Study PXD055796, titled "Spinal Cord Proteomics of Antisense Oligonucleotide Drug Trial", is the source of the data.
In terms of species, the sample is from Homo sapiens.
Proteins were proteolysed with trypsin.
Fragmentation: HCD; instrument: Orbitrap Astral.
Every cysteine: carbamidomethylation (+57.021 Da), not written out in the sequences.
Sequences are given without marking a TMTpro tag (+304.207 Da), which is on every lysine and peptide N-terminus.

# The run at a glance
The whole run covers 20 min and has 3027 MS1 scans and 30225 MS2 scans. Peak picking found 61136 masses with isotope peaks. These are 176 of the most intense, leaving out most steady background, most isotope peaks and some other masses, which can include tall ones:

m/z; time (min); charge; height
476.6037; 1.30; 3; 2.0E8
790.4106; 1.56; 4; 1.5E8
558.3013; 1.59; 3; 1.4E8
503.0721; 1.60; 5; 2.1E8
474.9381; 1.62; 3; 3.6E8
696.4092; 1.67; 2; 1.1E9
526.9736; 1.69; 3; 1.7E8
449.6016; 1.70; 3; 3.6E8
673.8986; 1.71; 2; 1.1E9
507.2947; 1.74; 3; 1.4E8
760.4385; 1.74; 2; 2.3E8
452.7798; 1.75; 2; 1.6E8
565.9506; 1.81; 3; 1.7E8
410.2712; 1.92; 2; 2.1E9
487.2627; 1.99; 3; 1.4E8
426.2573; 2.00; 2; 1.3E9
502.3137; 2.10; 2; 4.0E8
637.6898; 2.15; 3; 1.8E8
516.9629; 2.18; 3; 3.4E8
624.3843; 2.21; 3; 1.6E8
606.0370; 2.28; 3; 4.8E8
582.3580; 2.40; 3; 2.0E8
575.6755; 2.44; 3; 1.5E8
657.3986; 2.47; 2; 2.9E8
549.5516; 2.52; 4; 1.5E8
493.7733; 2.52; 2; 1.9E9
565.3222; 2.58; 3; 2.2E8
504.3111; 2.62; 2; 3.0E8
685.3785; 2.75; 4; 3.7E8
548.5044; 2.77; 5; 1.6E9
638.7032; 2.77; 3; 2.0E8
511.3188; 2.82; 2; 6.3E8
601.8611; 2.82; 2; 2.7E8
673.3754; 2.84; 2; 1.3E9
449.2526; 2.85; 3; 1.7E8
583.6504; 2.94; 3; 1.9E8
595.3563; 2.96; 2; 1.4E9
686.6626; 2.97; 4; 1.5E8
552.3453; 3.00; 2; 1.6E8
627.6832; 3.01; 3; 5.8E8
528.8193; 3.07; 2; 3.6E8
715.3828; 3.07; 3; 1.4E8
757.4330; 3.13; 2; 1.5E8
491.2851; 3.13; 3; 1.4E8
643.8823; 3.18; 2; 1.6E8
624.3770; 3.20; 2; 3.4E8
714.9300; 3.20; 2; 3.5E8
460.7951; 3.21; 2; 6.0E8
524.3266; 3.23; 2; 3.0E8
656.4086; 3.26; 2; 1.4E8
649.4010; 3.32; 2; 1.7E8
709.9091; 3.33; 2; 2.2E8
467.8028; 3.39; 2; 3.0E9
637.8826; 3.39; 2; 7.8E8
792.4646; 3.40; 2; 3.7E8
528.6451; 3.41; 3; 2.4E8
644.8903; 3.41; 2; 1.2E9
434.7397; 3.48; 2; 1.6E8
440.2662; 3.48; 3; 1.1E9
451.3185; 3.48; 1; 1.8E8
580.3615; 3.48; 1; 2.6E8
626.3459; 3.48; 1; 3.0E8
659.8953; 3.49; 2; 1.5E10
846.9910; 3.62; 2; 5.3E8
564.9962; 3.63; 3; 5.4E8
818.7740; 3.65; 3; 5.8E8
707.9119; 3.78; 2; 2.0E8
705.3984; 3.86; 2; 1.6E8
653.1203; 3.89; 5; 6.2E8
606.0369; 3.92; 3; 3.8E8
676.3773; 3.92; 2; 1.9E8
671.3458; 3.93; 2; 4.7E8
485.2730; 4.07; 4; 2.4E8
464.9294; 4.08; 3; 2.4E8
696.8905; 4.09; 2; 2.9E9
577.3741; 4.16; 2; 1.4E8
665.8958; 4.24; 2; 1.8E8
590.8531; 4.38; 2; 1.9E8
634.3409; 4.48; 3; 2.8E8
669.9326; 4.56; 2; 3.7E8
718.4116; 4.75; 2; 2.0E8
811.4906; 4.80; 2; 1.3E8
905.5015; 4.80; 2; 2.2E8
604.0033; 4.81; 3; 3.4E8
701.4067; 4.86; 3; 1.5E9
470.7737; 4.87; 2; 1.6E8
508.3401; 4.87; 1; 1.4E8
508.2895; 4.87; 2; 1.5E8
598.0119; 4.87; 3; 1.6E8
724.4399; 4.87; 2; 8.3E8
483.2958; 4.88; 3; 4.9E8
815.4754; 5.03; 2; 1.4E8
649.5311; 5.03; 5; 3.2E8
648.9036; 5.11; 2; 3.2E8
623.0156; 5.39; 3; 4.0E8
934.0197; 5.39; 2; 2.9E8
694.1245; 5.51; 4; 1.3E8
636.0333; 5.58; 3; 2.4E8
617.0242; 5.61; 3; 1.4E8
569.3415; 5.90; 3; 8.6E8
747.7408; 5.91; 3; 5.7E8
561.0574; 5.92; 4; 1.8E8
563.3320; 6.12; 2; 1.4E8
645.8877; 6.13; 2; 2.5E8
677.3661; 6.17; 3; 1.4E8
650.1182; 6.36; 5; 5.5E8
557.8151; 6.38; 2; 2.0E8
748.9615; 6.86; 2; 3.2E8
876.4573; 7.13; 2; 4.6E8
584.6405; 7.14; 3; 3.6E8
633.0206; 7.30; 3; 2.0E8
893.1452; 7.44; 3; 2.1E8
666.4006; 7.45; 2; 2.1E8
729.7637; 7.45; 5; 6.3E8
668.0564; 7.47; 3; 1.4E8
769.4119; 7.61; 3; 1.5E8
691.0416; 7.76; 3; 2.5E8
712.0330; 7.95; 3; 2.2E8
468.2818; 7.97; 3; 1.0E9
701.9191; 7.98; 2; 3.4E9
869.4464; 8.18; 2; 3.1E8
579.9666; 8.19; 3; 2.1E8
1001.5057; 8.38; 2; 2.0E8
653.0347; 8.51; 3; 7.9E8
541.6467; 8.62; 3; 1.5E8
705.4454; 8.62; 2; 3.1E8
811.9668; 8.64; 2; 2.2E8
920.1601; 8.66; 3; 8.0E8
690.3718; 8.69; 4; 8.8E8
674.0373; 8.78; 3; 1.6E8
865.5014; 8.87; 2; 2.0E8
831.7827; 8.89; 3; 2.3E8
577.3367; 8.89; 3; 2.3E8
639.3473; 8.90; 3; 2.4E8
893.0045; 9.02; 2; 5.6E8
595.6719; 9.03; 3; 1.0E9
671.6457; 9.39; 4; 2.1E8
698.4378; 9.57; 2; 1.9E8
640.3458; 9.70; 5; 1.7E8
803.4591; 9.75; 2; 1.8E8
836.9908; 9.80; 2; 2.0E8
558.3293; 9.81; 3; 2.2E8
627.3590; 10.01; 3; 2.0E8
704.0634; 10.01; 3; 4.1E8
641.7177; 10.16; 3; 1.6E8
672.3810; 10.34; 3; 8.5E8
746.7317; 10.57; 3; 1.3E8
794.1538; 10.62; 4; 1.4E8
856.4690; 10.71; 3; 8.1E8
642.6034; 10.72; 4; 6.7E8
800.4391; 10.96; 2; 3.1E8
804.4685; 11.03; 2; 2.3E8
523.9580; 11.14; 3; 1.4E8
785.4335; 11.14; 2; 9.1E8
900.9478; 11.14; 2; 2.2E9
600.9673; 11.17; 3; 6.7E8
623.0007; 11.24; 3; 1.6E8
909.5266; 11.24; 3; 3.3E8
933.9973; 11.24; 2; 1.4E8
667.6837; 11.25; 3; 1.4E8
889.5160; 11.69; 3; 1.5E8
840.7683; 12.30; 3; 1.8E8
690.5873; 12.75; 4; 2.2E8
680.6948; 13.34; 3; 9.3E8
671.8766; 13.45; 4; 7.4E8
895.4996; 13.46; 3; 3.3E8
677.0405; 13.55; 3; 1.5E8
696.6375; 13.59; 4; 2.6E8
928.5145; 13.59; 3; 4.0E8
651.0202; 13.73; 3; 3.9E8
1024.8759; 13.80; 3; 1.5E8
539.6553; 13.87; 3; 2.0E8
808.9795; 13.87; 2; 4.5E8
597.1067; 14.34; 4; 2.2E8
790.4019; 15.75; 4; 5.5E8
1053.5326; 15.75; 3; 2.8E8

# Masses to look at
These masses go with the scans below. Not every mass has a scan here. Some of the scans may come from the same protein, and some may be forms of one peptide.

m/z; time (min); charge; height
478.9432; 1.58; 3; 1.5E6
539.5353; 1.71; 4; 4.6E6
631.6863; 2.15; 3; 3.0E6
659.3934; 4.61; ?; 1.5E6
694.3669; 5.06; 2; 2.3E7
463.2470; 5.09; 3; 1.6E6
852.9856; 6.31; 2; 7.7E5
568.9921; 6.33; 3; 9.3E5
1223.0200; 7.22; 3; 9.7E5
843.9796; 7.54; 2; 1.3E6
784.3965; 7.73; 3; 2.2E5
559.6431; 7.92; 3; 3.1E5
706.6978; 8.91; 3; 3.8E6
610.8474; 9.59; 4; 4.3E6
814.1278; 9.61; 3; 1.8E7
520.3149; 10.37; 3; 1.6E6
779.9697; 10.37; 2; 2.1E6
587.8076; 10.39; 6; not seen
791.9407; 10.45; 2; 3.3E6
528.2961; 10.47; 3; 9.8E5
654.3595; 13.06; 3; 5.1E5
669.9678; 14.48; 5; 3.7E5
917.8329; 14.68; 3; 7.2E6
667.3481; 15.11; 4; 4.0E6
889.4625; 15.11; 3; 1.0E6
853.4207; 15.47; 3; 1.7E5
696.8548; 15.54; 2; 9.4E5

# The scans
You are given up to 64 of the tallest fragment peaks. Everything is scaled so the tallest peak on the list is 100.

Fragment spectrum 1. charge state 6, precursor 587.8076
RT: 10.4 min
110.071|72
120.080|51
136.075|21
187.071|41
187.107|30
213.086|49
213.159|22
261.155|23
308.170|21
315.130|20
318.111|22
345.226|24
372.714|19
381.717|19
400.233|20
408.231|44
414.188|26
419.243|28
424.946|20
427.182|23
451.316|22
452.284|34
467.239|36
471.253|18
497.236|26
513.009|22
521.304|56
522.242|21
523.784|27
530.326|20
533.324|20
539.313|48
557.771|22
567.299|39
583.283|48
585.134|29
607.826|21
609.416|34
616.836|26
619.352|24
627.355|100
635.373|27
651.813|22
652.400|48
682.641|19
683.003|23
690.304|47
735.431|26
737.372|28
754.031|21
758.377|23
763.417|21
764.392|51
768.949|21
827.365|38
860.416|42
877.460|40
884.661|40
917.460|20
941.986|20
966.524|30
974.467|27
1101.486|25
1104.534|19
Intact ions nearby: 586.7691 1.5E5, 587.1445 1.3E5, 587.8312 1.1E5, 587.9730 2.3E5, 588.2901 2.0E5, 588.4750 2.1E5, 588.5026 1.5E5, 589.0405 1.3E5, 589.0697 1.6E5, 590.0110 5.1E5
Explained peaks:
- y6, 690.304
- y7 +H, 827.365
- y7++, 414.188
- y9 +HH, 1101.486
- y15++, 860.416
- y17++ +DL, 974.467
- y18+++ +V, 683.003
- b1 +F, 452.284
- b2 +S, 539.313
- b3 +L, 652.400
- b6 +QGE, 966.524
- b2-H2O, 521.304
- b4-NH3, 763.417
- int HLG, 308.170
- int QGE, 315.130
- int PDVD, 427.182
- imm. H, 110.071
- imm. F, 120.080
Plausible peptides:
* FSLQGELLAPDVDLPTHLGLHHHGEEAER (prob. 0.90)
Protein: RNA polymerase II-associated protein 1 (RPAP1, Q9BWH6)

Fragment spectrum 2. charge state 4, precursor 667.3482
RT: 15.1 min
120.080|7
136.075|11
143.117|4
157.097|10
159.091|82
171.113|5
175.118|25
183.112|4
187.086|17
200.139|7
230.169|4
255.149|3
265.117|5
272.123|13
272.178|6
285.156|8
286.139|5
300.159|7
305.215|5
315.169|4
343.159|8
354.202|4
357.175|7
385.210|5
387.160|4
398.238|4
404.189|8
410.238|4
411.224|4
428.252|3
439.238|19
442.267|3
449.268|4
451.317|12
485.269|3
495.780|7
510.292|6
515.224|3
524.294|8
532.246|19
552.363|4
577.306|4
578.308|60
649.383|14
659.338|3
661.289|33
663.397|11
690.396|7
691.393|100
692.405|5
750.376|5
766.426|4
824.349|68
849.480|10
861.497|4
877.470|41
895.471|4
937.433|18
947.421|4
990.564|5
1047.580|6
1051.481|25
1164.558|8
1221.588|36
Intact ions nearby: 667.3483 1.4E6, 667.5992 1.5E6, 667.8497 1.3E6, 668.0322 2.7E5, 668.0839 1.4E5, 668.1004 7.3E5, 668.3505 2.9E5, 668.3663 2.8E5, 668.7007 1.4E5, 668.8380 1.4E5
Explained peaks:
- y1 +R, 175.118
- y3 +ND, 404.189
- y4 +Q, 532.246
- y5 +E, 661.289
- y6 +Y, 824.349
- y7 +I, 937.433
- y8 +N, 1051.481
- y9 +L, 1164.558
- y10 +G, 1221.588
- y16++, 895.471
- b2 +GS, 449.268
- b3 +E, 578.308
- b4 +L, 691.393
- b5 +W, 877.470
- b6 +L, 990.564
- b7 +G, 1047.580
- y3-NH3, 387.160
- y4-NH3, 515.224
- a4, 663.397
- a5, 849.480
- int LG-CO, 143.117
- int GV, 157.097
- int LG, 171.113
- int GVD, 272.123
- int GLN, 285.156
- int VDA, 286.139
- int GVDA, 343.159
- int DALG, 357.175
- int LGVD, 385.210
- int LGLN, 398.238
- imm. Y, 136.075
- imm. W, 159.091
- intact tag, 305.215
Plausible peptides:
* GSELWLGVDALGLNIYEQNDR (prob. 0.99)
Protein: Moesin (MSN, P26038)

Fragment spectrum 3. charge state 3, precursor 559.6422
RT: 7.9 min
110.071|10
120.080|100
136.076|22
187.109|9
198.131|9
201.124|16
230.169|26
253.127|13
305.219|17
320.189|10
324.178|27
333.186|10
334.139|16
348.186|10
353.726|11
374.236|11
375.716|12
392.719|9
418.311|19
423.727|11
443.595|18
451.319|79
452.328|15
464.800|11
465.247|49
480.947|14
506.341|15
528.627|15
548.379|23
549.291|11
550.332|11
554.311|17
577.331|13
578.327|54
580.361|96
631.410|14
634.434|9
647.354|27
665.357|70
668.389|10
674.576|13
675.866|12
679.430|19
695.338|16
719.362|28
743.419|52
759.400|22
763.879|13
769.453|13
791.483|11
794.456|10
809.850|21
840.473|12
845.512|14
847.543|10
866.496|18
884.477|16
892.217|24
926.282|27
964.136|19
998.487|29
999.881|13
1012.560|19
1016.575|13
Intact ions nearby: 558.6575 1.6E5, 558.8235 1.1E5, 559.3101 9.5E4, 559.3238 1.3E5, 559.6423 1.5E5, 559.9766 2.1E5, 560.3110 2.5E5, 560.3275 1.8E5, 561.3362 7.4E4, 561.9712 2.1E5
Explained peaks:
- y1 +K, 451.319
- y2 +E, 580.361
- y3 +V, 679.430
- y4 +D, 794.456
- y6 +FA, 1012.560
- b1 +C, 465.247
- b2 +I, 578.327
- b3 +S, 665.357
- b6 +FAD, 998.487
- b3-H2O, 647.354
- a2, 550.332
- int IS, 201.124
- int FAD, 334.139
- imm. F, 120.080
Plausible peptides:
* CISFADVEK (prob. 0.99)
Protein: Serine racemase (SRR, Q9GZT4)

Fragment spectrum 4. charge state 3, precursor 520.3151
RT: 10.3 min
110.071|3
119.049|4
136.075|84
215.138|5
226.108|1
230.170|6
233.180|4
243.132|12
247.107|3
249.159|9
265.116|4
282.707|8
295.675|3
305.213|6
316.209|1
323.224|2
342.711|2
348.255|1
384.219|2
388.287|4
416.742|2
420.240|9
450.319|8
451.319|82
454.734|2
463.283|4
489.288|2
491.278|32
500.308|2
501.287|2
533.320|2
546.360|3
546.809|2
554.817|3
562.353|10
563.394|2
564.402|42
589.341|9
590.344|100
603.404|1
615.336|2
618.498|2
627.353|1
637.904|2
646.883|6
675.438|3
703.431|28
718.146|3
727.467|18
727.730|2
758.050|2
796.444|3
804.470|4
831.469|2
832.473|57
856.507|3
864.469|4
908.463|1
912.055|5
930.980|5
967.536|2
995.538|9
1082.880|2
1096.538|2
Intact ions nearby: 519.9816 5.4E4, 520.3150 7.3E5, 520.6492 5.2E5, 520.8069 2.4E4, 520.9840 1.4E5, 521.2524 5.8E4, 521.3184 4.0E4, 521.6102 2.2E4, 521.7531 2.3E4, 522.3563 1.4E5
Explained peaks:
- y1 +K, 451.319
- y2 +L, 564.402
- y2++, 282.707
- y3 +Y, 727.467
- y4 +E, 856.507
- b1 +D, 420.240
- b2 +A, 491.278
- b3 +V, 590.344
- b4 +L, 703.431
- b5 +E, 832.473
- b6 +Y, 995.538
- a2, 463.283
- a3, 562.353
- a4, 675.438
- a6, 967.536
- int LE-CO, 215.138
- int LE, 243.132
- imm. Y, 136.075
- intact tag, 305.213
Plausible peptides:
* DAVLEYLK (prob. 0.99)
Protein: Moesin (MSN, P26038)

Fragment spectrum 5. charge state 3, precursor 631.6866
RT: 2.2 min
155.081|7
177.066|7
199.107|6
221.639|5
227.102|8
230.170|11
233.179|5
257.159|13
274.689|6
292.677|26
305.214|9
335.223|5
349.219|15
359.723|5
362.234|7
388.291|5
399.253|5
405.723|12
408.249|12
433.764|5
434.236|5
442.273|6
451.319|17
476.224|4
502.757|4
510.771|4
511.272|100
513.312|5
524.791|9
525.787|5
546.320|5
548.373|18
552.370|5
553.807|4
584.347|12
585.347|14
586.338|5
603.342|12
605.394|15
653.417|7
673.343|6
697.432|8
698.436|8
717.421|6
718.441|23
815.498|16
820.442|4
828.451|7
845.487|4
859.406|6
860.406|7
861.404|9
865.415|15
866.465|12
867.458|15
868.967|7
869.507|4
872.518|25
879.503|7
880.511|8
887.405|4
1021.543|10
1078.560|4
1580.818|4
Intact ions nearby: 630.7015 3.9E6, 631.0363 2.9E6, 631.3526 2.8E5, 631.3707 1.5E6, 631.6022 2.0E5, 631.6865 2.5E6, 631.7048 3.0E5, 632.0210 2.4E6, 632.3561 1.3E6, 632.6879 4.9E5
Explained peaks: -
Plausible peptides: unassigned

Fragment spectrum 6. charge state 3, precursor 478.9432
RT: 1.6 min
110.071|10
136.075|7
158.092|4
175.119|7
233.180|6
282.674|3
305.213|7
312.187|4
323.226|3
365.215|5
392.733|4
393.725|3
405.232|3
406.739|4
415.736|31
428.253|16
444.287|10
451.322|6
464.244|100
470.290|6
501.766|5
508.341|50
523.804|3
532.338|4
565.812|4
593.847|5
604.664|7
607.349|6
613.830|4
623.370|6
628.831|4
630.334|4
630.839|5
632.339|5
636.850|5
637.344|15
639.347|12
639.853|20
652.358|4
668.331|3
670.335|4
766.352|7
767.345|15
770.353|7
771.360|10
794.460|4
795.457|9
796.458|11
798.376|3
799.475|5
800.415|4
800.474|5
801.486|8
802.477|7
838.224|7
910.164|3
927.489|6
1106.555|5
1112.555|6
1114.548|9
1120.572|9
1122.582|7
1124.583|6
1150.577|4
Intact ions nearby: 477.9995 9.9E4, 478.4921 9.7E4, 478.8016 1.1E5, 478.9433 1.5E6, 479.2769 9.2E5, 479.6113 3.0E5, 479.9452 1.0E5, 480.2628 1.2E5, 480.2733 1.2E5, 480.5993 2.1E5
Explained peaks:
- y1 +K, 451.322
- y2 +G, 508.341
- y3 +D, 623.370
- y3++, 312.187
- b4++, 406.739
- b5 +D, 927.489
- b5++, 464.244
- b4-H2O, 794.460
- imm. H, 110.071
- intact tag, 305.213
Plausible peptides:
* QHEIDGK (prob. 0.30)
Protein: Sex comb on midleg-like protein 2 (SCML2, Q9UQR0), if the peptide is right

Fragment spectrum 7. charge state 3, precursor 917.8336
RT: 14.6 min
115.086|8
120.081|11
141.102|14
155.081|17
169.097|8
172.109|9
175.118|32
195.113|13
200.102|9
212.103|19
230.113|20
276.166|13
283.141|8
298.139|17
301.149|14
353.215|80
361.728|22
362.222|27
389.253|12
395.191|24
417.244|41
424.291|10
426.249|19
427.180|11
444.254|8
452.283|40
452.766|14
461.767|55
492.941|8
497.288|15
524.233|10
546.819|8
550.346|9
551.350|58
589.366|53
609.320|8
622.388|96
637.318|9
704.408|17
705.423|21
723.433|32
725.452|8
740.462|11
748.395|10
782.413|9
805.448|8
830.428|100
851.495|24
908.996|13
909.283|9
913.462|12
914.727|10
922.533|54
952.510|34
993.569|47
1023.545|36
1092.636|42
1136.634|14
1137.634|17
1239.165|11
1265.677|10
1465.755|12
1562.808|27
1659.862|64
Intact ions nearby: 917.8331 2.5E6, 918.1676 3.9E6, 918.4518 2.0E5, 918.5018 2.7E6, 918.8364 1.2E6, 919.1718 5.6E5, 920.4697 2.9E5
Explained peaks:
- y1 +R, 175.118
- y2 +T, 276.166
- y3 +I, 389.253
- y5 +SL, 589.366
- y7 +TD, 805.448
- y8 +F, 952.510
- y9 +A, 1023.545
- y10 +L, 1136.634
- y11 +E, 1265.677
- y13 +AE, 1465.755
- y14 +P, 1562.808
- y15 +P, 1659.862
- y15++, 830.428
- b1 +F, 452.283
- b2 +V, 551.350
- b3 +A, 622.388
- b4 +T, 723.433
- b5 +Q, 851.495
- b6 +A, 922.533
- b7 +A, 993.569
- b8 +V, 1092.636
- b4-H2O, 705.423
- a1, 424.291
- int PA-CO, 141.102
- int PA, 169.097
- int QA-CO, 172.109
- int PP, 195.113
- int QA, 200.102
- int TQ-H2O, 212.103
- int TQ, 230.113
- int ATQ-H2O, 283.141
- int PAE, 298.139
- int ATQ, 301.149
- int PPAE, 395.191
- int PAEE, 427.180
- int PPAEE, 524.233
- int PPAEEL, 637.318
- imm. F, 120.081
- y10 isotope, 1137.634
Plausible peptides:
* FVATQAAVPPAEELAFTDSLITR (prob. 0.99)
Protein: Geranylgeranyl transferase type-2 subunit alpha (RABGGTA, Q92696)

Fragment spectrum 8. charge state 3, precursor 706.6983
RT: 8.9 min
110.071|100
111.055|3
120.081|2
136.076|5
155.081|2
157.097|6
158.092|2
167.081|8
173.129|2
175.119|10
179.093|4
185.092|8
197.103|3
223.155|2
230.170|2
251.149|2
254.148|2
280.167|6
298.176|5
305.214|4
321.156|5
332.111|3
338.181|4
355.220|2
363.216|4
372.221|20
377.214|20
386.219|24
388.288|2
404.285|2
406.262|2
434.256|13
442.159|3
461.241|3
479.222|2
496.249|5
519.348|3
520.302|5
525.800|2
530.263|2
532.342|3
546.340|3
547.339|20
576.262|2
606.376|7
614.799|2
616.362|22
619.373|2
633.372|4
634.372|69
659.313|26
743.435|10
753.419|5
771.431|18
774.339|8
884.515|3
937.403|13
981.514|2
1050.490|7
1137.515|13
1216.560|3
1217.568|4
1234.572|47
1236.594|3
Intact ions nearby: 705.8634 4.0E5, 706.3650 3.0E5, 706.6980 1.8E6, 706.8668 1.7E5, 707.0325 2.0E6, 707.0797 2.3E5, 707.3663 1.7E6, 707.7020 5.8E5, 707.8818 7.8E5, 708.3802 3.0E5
Explained peaks:
- y1 +R, 175.119
- y2 +Y, 338.181
- y4 +SA, 496.249
- y5 +Y, 659.313
- y6 +D, 774.339
- y7 +Y, 937.403
- y8 +L, 1050.490
- y9 +S, 1137.515
- y10 +P, 1234.572
- b1 +E, 434.256
- b2 +L, 547.339
- b3 +S, 634.372
- b4 +H, 771.431
- b4++, 386.219
- b5 +L, 884.515
- y1-NH3, 158.092
- y2-NH3, 321.156
- y4-NH3, 479.222
- y10-H2O, 1216.560
- b3-H2O, 616.362
- b4-H2O, 753.419
- b4-H2O++, 377.214
- b7-H2O++, 525.800
- a1, 406.262
- a2, 519.348
- a3, 606.376
- a4, 743.435
- int PS-CO, 157.097
- int PS-H2O, 167.081
- int PS, 185.092
- int HL-CO, 223.155
- int HL, 251.149
- int LPS-H2O, 280.167
- int LPS, 298.176
- int YDY, 442.159
- int PSLY, 461.241
- int PSLYD, 576.262
- imm. H, 110.071
- imm. Y, 136.076
- intact tag, 305.214
- y10-H2O isotope, 1217.568
Plausible peptides:
* ELSHLPSLYDYSAYR (prob. 0.99)
Protein: Complement component C7 (C7, P10643)

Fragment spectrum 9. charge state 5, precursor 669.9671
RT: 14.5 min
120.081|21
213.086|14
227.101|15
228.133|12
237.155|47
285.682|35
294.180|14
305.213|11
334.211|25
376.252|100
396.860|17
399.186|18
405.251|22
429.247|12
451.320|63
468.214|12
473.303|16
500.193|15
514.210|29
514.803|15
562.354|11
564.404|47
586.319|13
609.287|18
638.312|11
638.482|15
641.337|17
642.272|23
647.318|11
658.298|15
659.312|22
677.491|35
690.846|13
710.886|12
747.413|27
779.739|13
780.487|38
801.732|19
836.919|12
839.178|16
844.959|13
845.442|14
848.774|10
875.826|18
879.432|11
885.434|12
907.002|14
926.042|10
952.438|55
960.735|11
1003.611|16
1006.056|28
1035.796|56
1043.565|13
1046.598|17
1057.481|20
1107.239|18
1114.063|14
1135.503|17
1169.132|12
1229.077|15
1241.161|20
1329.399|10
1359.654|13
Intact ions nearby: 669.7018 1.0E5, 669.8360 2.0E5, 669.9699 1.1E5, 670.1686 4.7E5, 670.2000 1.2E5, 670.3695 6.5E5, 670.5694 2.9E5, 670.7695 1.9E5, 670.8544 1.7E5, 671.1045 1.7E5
Explained peaks:
- y1 +K, 451.320
- y2 +L, 564.404
- y3 +L, 677.491
- b1 +A, 376.252
- b2 +P, 473.303
- b5 +PPL, 780.487
- int PPV, 294.180
- int PTAE, 399.186
- int PPPL, 405.251
- int PTAED, 514.210
- intact tag, 305.213
Plausible peptides:
* APPPLPPVYSMETETPTAEDIQLLK (prob. 0.90)
Protein: Serine/threonine-protein phosphatase 2A 56 kDa regulatory subunit delta isoform (PPP2R5D, Q14738)

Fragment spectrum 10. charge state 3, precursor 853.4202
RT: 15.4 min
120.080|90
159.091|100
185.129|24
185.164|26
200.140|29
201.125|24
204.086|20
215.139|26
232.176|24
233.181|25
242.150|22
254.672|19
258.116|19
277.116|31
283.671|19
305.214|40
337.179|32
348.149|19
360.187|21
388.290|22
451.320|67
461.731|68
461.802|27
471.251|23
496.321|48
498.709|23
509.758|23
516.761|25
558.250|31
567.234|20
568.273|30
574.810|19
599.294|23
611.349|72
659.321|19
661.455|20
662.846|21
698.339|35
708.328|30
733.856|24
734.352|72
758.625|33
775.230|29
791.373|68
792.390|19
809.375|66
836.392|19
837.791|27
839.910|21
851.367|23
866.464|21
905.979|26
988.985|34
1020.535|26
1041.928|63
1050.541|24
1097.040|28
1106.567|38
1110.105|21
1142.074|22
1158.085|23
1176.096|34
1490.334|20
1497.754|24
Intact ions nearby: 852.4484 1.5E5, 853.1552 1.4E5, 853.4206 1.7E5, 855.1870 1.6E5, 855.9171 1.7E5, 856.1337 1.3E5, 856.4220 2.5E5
Explained peaks:
- y3 +SGN, 277.116
- y4 +A, 348.149
- b3 +ENC, 708.328
- b4 +T, 809.375
- b6 +LQ, 1050.541
- y6-NH3, 558.250
- b4-H2O, 791.373
- imm. F, 120.080
- imm. W, 159.091
- intact tag, 305.214
Plausible peptides:
* ENCTLQFESAWVLTNIASGN (prob. 0.70)
Protein: Importin subunit alpha-5 (KPNA1, P52294), if the peptide is right

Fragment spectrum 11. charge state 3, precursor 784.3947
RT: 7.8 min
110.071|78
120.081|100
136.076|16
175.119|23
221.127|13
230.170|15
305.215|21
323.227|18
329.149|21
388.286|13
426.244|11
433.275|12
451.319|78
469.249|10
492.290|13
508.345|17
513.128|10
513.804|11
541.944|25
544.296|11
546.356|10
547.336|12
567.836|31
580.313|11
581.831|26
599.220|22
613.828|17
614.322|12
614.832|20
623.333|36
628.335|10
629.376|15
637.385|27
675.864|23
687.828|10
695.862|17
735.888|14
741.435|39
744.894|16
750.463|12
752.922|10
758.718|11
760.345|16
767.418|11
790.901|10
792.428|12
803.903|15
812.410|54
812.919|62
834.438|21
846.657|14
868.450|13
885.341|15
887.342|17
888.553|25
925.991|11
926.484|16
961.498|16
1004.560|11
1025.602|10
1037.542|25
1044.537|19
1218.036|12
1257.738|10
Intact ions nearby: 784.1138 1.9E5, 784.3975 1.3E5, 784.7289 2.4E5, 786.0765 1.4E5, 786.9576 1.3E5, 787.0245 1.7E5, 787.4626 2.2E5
Explained peaks:
- y2 +FY, 329.149
- b1 +Q, 433.275
- b2 +L, 546.356
- b5 +TLQ, 888.553
- b6 +H, 1025.602
- b7++ +H, 581.831
- b9++ +MG, 675.864
- b12++ +SAD, 812.410
- b14++ +LN, 925.991
- b15++ +A, 961.498
- b12-NH3++, 803.903
- imm. H, 110.071
- imm. F, 120.081
- imm. Y, 136.076
- intact tag, 305.215
Plausible peptides:
* QLTLQHHMGSADLNATFY (prob. 0.99)
Protein: Cullin-3 (CUL3, Q13618)

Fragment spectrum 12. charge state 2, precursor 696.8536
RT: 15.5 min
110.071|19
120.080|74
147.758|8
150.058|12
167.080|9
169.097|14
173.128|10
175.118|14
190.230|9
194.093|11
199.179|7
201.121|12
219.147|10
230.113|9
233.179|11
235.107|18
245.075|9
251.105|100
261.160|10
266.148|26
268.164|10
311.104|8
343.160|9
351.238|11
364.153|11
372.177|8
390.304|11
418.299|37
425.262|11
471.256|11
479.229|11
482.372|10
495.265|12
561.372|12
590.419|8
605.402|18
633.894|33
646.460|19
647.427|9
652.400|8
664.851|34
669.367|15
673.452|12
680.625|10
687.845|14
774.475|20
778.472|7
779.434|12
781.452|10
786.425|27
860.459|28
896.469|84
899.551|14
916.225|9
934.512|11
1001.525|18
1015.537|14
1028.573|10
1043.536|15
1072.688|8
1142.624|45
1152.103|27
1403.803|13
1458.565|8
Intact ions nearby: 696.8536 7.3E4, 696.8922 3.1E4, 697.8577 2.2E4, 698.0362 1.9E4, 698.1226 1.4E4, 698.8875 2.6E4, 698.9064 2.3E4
Explained peaks:
- y1 +M, 150.058
- y2 +T, 251.105
- b1 +L, 418.299
- b3 +SF, 652.400
- b4 +E, 781.452
- b5 +D, 896.469
- b6 +F, 1043.536
- b7 +V, 1142.624
- y4-H2O, 479.229
- a1, 390.304
- a6, 1015.537
- p-H2O++, 687.845
- int SFE, 364.153
- imm. F, 120.080
Plausible peptides:
* LSFEDFVTM (prob. 0.99)
Protein: Peflin (PEF1, Q9UBV8)

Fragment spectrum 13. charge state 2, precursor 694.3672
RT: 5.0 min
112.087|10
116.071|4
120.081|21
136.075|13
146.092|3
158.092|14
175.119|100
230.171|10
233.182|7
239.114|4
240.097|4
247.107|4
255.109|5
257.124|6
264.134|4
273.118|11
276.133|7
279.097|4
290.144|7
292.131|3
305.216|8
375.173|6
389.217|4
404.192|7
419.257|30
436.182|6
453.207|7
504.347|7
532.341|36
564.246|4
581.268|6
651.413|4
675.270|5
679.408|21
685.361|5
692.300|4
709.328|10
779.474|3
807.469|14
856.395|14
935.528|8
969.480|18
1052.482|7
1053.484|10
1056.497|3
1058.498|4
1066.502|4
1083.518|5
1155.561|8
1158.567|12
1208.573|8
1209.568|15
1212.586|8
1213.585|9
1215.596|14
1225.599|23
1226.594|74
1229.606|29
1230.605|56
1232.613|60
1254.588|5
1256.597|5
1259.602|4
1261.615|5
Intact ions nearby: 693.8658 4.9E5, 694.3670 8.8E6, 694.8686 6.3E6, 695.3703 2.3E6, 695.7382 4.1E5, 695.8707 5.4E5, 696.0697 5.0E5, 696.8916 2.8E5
Explained peaks:
- y1 +R, 175.119
- y2 +D, 290.144
- y3 +Y, 453.207
- y4 +Q, 581.268
- y5 +Q, 709.328
- y6 +F, 856.395
- y7 +L, 969.480
- b1 +N, 419.257
- b2 +L, 532.341
- b3 +F, 679.408
- b4 +Q, 807.469
- b5 +Q, 935.528
- y1-NH3, 158.092
- y2-NH3, 273.118
- y3-NH3, 436.182
- y4-NH3, 564.246
- y5-NH3, 692.300
- a2, 504.347
- a3, 651.413
- a4, 779.474
- p-H2O++, 685.361
- int QQ, 257.124
- int QY-CO, 264.134
- int FQ, 276.133
- int YD, 279.097
- int QY, 292.131
- int LFQ, 389.217
- int FQQ, 404.192
- imm. R-NH3, 112.087
- imm. F, 120.081
- imm. Y, 136.075
- intact tag, 305.216
Plausible peptides:
* NLFQQYDR (prob. 0.99)
Protein: Peflin (PEF1, Q9UBV8)

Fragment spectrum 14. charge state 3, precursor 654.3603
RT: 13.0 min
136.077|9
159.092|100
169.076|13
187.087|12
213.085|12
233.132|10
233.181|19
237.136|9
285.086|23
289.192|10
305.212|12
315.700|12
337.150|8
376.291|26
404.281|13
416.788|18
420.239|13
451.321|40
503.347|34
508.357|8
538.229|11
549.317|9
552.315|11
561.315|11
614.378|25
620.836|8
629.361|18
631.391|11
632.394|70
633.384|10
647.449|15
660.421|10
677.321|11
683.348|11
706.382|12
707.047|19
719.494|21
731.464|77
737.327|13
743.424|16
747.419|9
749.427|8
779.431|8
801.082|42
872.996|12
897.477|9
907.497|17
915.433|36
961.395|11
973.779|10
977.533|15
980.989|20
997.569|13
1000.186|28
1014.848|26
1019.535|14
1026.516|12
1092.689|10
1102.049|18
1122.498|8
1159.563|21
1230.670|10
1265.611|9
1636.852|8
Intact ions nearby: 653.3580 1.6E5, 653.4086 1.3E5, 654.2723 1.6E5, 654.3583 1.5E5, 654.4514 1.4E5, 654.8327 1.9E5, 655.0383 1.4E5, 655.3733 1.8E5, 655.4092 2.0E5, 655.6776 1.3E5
Explained peaks:
- y1 +K, 451.321
- y2 +Y, 614.378
- y3 +E, 743.424
- b1 +V, 404.281
- b2 +V, 503.347
- b3 +E, 632.394
- b4 +V, 731.464
- y5-H2O, 1026.516
- a1, 376.291
- imm. Y, 136.077
- imm. W, 159.092
- intact tag, 305.212
Plausible peptides:
* VVEVWWDEYK (prob. 0.99)
Protein: N-acetylgalactosaminyltransferase 7 (GALNT7, Q86SF2)

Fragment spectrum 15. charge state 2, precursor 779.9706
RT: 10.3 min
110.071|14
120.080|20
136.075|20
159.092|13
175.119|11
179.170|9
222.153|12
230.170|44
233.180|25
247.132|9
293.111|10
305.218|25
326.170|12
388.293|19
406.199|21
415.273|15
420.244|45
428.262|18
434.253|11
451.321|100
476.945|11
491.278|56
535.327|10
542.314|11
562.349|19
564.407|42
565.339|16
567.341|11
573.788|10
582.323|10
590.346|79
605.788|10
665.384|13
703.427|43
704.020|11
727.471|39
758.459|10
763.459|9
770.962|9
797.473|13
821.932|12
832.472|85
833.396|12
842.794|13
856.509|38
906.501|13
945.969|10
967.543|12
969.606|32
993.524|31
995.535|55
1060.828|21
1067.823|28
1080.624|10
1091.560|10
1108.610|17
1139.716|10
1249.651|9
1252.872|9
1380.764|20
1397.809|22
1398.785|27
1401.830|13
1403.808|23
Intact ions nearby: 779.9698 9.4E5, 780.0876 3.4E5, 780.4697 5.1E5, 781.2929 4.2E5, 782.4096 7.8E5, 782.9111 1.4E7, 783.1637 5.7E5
The same neutral mass as scan 4, in a different charge state and at about the same time. The peaks in common include that scan's b3, b4, b5, b6, y1, y2, y3 and y4.
Explained peaks:
- y1 +K, 451.321
- y2 +L, 564.407
- y3 +Y, 727.471
- y4 +E, 856.509
- y5 +L, 969.606
- y7 +AV, 1139.716
- b1 +D, 420.244
- b2 +A, 491.278
- b3 +V, 590.346
- b4 +L, 703.427
- b5 +E, 832.472
- b6 +Y, 995.535
- b7 +L, 1108.610
- a3, 562.349
- a6, 967.543
- a7, 1080.624
- p-H2O++, 770.962
- int EY, 293.111
- int LEY, 406.199
- imm. Y, 136.075
Plausible peptides:
* DAVLEYLK (prob. 0.99)
Protein: Moesin (MSN, P26038)

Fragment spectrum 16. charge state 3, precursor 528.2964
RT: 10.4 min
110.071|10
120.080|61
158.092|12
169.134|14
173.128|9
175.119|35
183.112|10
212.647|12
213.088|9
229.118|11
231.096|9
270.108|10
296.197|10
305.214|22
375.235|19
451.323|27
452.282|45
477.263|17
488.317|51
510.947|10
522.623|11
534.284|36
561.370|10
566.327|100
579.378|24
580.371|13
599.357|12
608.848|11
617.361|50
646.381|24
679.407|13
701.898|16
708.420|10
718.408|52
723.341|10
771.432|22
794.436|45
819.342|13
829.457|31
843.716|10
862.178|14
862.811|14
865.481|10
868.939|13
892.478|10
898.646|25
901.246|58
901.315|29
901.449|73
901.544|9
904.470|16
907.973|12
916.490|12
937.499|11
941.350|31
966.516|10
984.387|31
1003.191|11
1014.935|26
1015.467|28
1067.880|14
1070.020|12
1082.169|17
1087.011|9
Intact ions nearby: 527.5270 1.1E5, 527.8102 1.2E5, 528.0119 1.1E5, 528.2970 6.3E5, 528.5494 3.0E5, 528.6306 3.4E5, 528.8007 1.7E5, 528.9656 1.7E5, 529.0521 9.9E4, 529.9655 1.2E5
Explained peaks:
- y1 +R, 175.119
- y3 +SI, 375.235
- y4 +L, 488.317
- y5 +E, 617.361
- y6 +T, 718.408
- y8 +DA, 904.470
- b1 +F, 452.282
- b2 +N, 566.327
- b3 +L, 679.407
- b4 +D, 794.436
- b5 +A, 865.481
- b6 +T, 966.516
- y1-NH3, 158.092
- y5-H2O, 599.357
- y7-H2O, 771.432
- p-NH3+++, 522.623
- int TE-H2O, 213.088
- int LD, 229.118
- int TE, 231.096
- imm. F, 120.080
- intact tag, 305.214
Plausible peptides:
* FNLDATELSIR (prob. 0.99)
Protein: Syntaxin-6 (STX6, O43752)

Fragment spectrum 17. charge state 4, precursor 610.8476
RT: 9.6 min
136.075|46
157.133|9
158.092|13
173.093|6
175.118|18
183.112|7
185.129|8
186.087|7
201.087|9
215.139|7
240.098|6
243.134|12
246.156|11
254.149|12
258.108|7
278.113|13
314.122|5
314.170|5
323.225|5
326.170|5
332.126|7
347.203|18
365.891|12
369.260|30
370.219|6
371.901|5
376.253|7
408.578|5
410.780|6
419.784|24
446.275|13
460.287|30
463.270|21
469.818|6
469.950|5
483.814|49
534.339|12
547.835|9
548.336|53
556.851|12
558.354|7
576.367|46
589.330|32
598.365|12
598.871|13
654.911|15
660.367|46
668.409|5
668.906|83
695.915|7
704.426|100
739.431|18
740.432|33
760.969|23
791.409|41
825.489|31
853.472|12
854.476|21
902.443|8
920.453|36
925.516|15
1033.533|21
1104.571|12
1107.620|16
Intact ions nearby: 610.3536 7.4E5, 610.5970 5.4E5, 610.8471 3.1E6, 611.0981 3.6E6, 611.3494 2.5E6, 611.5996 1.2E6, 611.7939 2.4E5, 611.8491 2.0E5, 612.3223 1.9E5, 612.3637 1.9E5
Explained peaks:
- y1 +R, 175.118
- y2 +A, 246.156
- y3 +T, 347.203
- y4 +L, 460.287
- y5 +E, 589.330
- y6 +A, 660.367
- y7 +M, 791.409
- y8 +E, 920.453
- y9 +L, 1033.533
- y10 +A, 1104.571
- b1++ +K, 369.260
- b2++ +T, 419.784
- b3++ +Q, 483.814
- b4++ +E, 548.336
- b6++ +QL, 668.906
- b7++ +A, 704.426
- b8++ +L, 760.969
- b9++ +E, 825.489
- y1-NH3, 158.092
- y8-H2O, 902.443
- b2-H2O++, 410.780
- b7-NH3++, 695.915
- int LA-CO, 157.133
- int TA, 173.093
- int LA, 185.129
- int AE, 201.087
- int LT, 215.139
- int QE-H2O, 240.098
- int LE, 243.134
- int QE, 258.108
- int ALE, 314.170
- int EMA, 332.126
Plausible peptides:
* KTQEQLALEMAELTAR (prob. 0.99)
Protein: Moesin (MSN, P26038)

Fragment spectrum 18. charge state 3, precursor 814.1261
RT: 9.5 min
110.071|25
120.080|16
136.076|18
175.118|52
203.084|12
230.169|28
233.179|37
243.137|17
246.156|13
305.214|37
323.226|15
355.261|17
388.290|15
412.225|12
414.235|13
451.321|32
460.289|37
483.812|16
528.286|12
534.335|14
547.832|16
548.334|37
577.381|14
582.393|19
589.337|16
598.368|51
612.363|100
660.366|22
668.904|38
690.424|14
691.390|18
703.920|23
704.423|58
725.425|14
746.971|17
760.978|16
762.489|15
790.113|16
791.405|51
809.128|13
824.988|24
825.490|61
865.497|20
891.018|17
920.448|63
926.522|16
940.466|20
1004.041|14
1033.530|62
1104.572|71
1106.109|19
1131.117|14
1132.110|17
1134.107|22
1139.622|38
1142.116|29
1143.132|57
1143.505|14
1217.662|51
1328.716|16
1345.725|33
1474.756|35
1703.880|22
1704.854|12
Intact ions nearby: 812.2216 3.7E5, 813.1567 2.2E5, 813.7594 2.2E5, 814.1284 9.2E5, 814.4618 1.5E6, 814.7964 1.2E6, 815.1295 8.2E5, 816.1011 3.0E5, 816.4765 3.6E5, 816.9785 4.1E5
Same neutral mass as scan 17, in a different charge state and at about the same time. The peaks in common include that scan's y2, y4, y5, y6, y7, y8, y9 and y10.
Explained peaks:
- y1 +R, 175.118
- y2 +A, 246.156
- y4 +LT, 460.289
- y5 +E, 589.337
- y6 +A, 660.366
- y7 +M, 791.405
- y8 +E, 920.448
- y9 +L, 1033.530
- y10 +A, 1104.572
- y11 +L, 1217.662
- y12 +Q, 1345.725
- y13 +E, 1474.756
- y15 +TQ, 1703.880
- b3++ +KTQ, 483.812
- b4++ +E, 548.334
- b5++ +Q, 612.363
- b6++ +L, 668.904
- b7++ +A, 704.423
- b8++ +L, 760.978
- b9++ +E, 825.490
- b10++ +M, 891.018
- b11++ +A, 926.522
- int MA, 203.084
- intact tag, 305.214
Plausible peptides:
* KTQEQLALEMAELTAR (prob. 0.99)
Protein: Moesin (MSN, P26038)

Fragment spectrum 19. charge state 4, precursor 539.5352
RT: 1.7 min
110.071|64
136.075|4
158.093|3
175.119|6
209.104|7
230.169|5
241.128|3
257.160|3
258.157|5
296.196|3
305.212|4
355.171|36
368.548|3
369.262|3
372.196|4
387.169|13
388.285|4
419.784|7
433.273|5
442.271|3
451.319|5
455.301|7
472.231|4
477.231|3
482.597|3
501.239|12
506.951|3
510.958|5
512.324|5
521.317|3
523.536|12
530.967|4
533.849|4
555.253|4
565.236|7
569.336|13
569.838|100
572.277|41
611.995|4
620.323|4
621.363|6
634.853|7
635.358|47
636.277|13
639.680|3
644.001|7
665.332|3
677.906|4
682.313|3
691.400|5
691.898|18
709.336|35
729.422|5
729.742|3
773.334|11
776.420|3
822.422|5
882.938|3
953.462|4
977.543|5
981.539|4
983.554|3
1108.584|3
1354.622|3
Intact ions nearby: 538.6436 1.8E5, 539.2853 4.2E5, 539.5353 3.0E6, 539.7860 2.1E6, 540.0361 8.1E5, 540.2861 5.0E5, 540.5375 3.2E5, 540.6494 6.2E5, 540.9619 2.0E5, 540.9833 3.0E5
Explained peaks:
- y1 +R, 175.119
- y4 +ENM[+15.9949], 565.236
- y5 +A, 636.277
- y6 +H, 773.334
- y6++, 387.169
- b1++ +K, 369.262
- b2++ +T, 419.784
- b3++ +A, 455.301
- b4++ +N, 512.324
- b5++ +D, 569.838
- b6++ +M, 635.358
- b7++ +I, 691.898
- b9+++ +HA, 530.967
- b11+++ +EN, 611.995
- y1-NH3, 158.093
- y2-CH4SO, 258.157
- y3-CH4SO, 372.196
- y4-CH4SO, 501.239
- y5-CH4SO, 572.277
- y6-CH4SO, 709.336
- y6-CH4SO++, 355.171
- y7-CH4SO, 822.422
- y8-CH4SO, 953.462
- p-CH4SO++++, 523.536
- int HA, 209.104
- imm. H, 110.071
- intact tag, 305.212
Plausible peptides:
* KTANDMIHAENM[+15.9949]R (prob. 0.99)
Protein: Moesin (MSN, P26038)

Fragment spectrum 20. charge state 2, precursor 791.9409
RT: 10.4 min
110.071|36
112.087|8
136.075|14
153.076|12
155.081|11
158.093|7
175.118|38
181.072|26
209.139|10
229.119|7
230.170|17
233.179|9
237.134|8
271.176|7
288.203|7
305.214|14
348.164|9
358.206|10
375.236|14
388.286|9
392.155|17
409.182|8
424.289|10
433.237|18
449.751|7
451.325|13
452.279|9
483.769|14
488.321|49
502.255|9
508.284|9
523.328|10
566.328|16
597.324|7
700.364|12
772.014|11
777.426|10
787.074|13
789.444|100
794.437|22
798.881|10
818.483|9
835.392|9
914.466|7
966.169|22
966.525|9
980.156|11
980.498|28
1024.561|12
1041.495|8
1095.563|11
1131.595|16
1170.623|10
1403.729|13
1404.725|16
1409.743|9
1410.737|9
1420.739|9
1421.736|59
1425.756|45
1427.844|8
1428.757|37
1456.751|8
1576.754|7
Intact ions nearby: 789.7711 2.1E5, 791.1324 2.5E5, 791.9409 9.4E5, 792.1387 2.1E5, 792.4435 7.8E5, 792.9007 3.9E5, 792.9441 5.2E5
Same neutral mass as scan 16, in a different charge state and at about the same time. Shared peaks include that scan's b1, b2, b4, b6, y1, y3 and y4.
Explained peaks:
- y1 +R, 175.118
- y2 +I, 288.203
- y3 +S, 375.236
- y4 +L, 488.321
- y7 +ATE, 789.444
- y10 +NLD, 1131.595
- b1 +F, 452.279
- b2 +N, 566.328
- b4 +LD, 794.437
- b6 +AT, 966.525
- b7 +E, 1095.563
- y1-NH3, 158.093
- y2-NH3, 271.176
- y3-NH3, 358.206
- a1, 424.289
- imm. R-NH3, 112.087
- intact tag, 305.214
Plausible peptides:
* FNLDATELSIR (prob. 0.99)
Protein: Syntaxin-6 (STX6, O43752)

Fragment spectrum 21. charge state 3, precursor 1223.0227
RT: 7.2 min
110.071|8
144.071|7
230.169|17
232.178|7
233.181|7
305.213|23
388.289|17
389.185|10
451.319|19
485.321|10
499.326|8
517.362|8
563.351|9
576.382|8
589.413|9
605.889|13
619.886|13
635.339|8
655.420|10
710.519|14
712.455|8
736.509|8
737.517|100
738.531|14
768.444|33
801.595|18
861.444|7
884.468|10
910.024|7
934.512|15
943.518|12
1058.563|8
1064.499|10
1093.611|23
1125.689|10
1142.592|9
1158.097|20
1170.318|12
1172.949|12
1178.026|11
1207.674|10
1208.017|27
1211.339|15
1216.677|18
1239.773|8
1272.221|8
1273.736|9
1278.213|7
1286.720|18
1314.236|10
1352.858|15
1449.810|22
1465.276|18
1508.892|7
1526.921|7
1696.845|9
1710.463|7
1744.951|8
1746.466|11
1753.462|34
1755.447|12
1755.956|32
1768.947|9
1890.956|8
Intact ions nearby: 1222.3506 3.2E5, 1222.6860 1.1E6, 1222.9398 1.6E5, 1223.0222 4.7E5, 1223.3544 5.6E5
Explained peaks:
- y1 +K, 451.319
- y4 +SET, 768.444
- y7 +PID, 1093.611
- b1 +K, 737.517
- b3++ +PY, 499.326
- b4 +Q, 1125.689
- b4++, 563.351
- b5++ +L, 619.886
- y8-NH3, 1508.892
- y11-NH3++, 934.512
- int PYQ, 389.185
- intact tag, 305.213
Plausible peptides:
* KPYQLIAQDNETEKPIDSETK via the M+3 peak (prob. 0.35)
* KPYQLIAQDN[+0.9840]ETEKPIDSETK via the M+2 peak (prob. 0.35)
* KPYQLIAQ[+0.9840]DNETEKPIDSETK via the M+2 peak (prob. 0.15)
Protein: Excitatory amino acid transporter 1 (SLC1A3, P43003), if the peptide is right

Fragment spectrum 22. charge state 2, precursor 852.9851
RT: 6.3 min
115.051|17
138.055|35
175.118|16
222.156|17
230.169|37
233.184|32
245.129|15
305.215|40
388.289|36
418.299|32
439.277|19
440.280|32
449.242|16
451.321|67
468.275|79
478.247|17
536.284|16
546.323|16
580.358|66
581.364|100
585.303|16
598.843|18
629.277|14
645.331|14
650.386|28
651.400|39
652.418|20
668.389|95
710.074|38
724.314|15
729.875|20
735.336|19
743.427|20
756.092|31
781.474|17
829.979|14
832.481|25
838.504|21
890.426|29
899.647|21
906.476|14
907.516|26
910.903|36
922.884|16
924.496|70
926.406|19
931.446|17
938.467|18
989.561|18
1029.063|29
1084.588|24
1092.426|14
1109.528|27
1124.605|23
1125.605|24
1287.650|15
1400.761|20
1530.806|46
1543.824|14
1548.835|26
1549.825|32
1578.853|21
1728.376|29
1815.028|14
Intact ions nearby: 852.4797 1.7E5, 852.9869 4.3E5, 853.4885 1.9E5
Explained peaks:
- y1 +K, 451.321
- y2 +E, 580.358
- y3 +A, 651.400
- y6 +GSE, 924.496
- y8 +SI, 1124.605
- b1 +Y, 468.275
- b2 +I, 581.364
- b3 +S, 668.389
- b4 +I, 781.474
- b5 +G, 838.504
- b8 +SEA, 1125.605
- y6-H2O, 906.476
- b3-H2O, 650.386
- b6-H2O, 907.516
- a1, 440.280
- intact tag, 305.215
Plausible peptides:
* YISIGSEAEK (prob. 0.99)
Protein: Leucyl-cystinyl aminopeptidase (LNPEP, Q9UIQ6)

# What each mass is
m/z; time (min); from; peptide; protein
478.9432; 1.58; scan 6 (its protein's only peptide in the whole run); QHEIDGK (only a guess); SCML2, if the peptide is right (rests on one peptide)
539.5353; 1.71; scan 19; KTANDMIHAENM[+15.9949]R; MSN
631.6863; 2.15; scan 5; unknown; -
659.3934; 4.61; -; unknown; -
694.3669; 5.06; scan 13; NLFQQYDR; PEF1
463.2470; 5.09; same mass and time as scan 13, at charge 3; NLFQQYDR; PEF1
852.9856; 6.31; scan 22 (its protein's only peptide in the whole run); YISIGSEAEK; LNPEP (rests on one peptide)
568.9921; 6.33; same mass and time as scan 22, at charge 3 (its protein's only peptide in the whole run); YISIGSEAEK; LNPEP (rests on one peptide)
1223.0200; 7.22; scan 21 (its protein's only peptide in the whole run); KPYQLIAQDNETEKPIDSETK via the M+3 peak (only a guess); SLC1A3, if the peptide is right (rests on one peptide)
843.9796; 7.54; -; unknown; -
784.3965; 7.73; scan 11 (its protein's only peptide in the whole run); QLTLQHHMGSADLNATFY; CUL3 (rests on one peptide)
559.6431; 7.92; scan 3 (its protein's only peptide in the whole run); CISFADVEK; SRR (rests on one peptide)
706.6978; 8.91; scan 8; ELSHLPSLYDYSAYR; C7
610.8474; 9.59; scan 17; KTQEQLALEMAELTAR; MSN
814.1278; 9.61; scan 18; KTQEQLALEMAELTAR; MSN
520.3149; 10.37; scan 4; DAVLEYLK; MSN
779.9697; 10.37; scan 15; DAVLEYLK; MSN
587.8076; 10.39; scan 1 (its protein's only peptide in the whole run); FSLQGELLAPDVDLPTHLGLHHHGEEAER; RPAP1 (rests on one peptide)
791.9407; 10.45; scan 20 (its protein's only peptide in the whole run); FNLDATELSIR; STX6 (rests on one peptide)
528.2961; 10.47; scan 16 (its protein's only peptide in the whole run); FNLDATELSIR; STX6 (rests on one peptide)
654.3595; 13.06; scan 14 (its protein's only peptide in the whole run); VVEVWWDEYK; GALNT7 (rests on one peptide)
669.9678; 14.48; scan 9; APPPLPPVYSMETETPTAEDIQLLK; PPP2R5D
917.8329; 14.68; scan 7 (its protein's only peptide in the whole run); FVATQAAVPPAEELAFTDSLITR; RABGGTA (rests on one peptide)
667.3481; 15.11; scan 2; GSELWLGVDALGLNIYEQNDR; MSN
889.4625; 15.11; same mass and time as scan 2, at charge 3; GSELWLGVDALGLNIYEQNDR; MSN
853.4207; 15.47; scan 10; ENCTLQFESAWVLTNIASGN (uncertain); KPNA1, if the peptide is right
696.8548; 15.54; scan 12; LSFEDFVTM; PEF1

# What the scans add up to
- Scans 2, 4, 15, 17, 18 and 19: 4 peptides of Moesin (MSN, P26038). These scans cover residues 186-193, 213-233, 412-427 and 538-550 of its 577 residues.
- Scans 12 and 13: 2 peptides of Peflin (PEF1, Q9UBV8). These scans cover residues 188-195 and 270-278 of its 284 residues.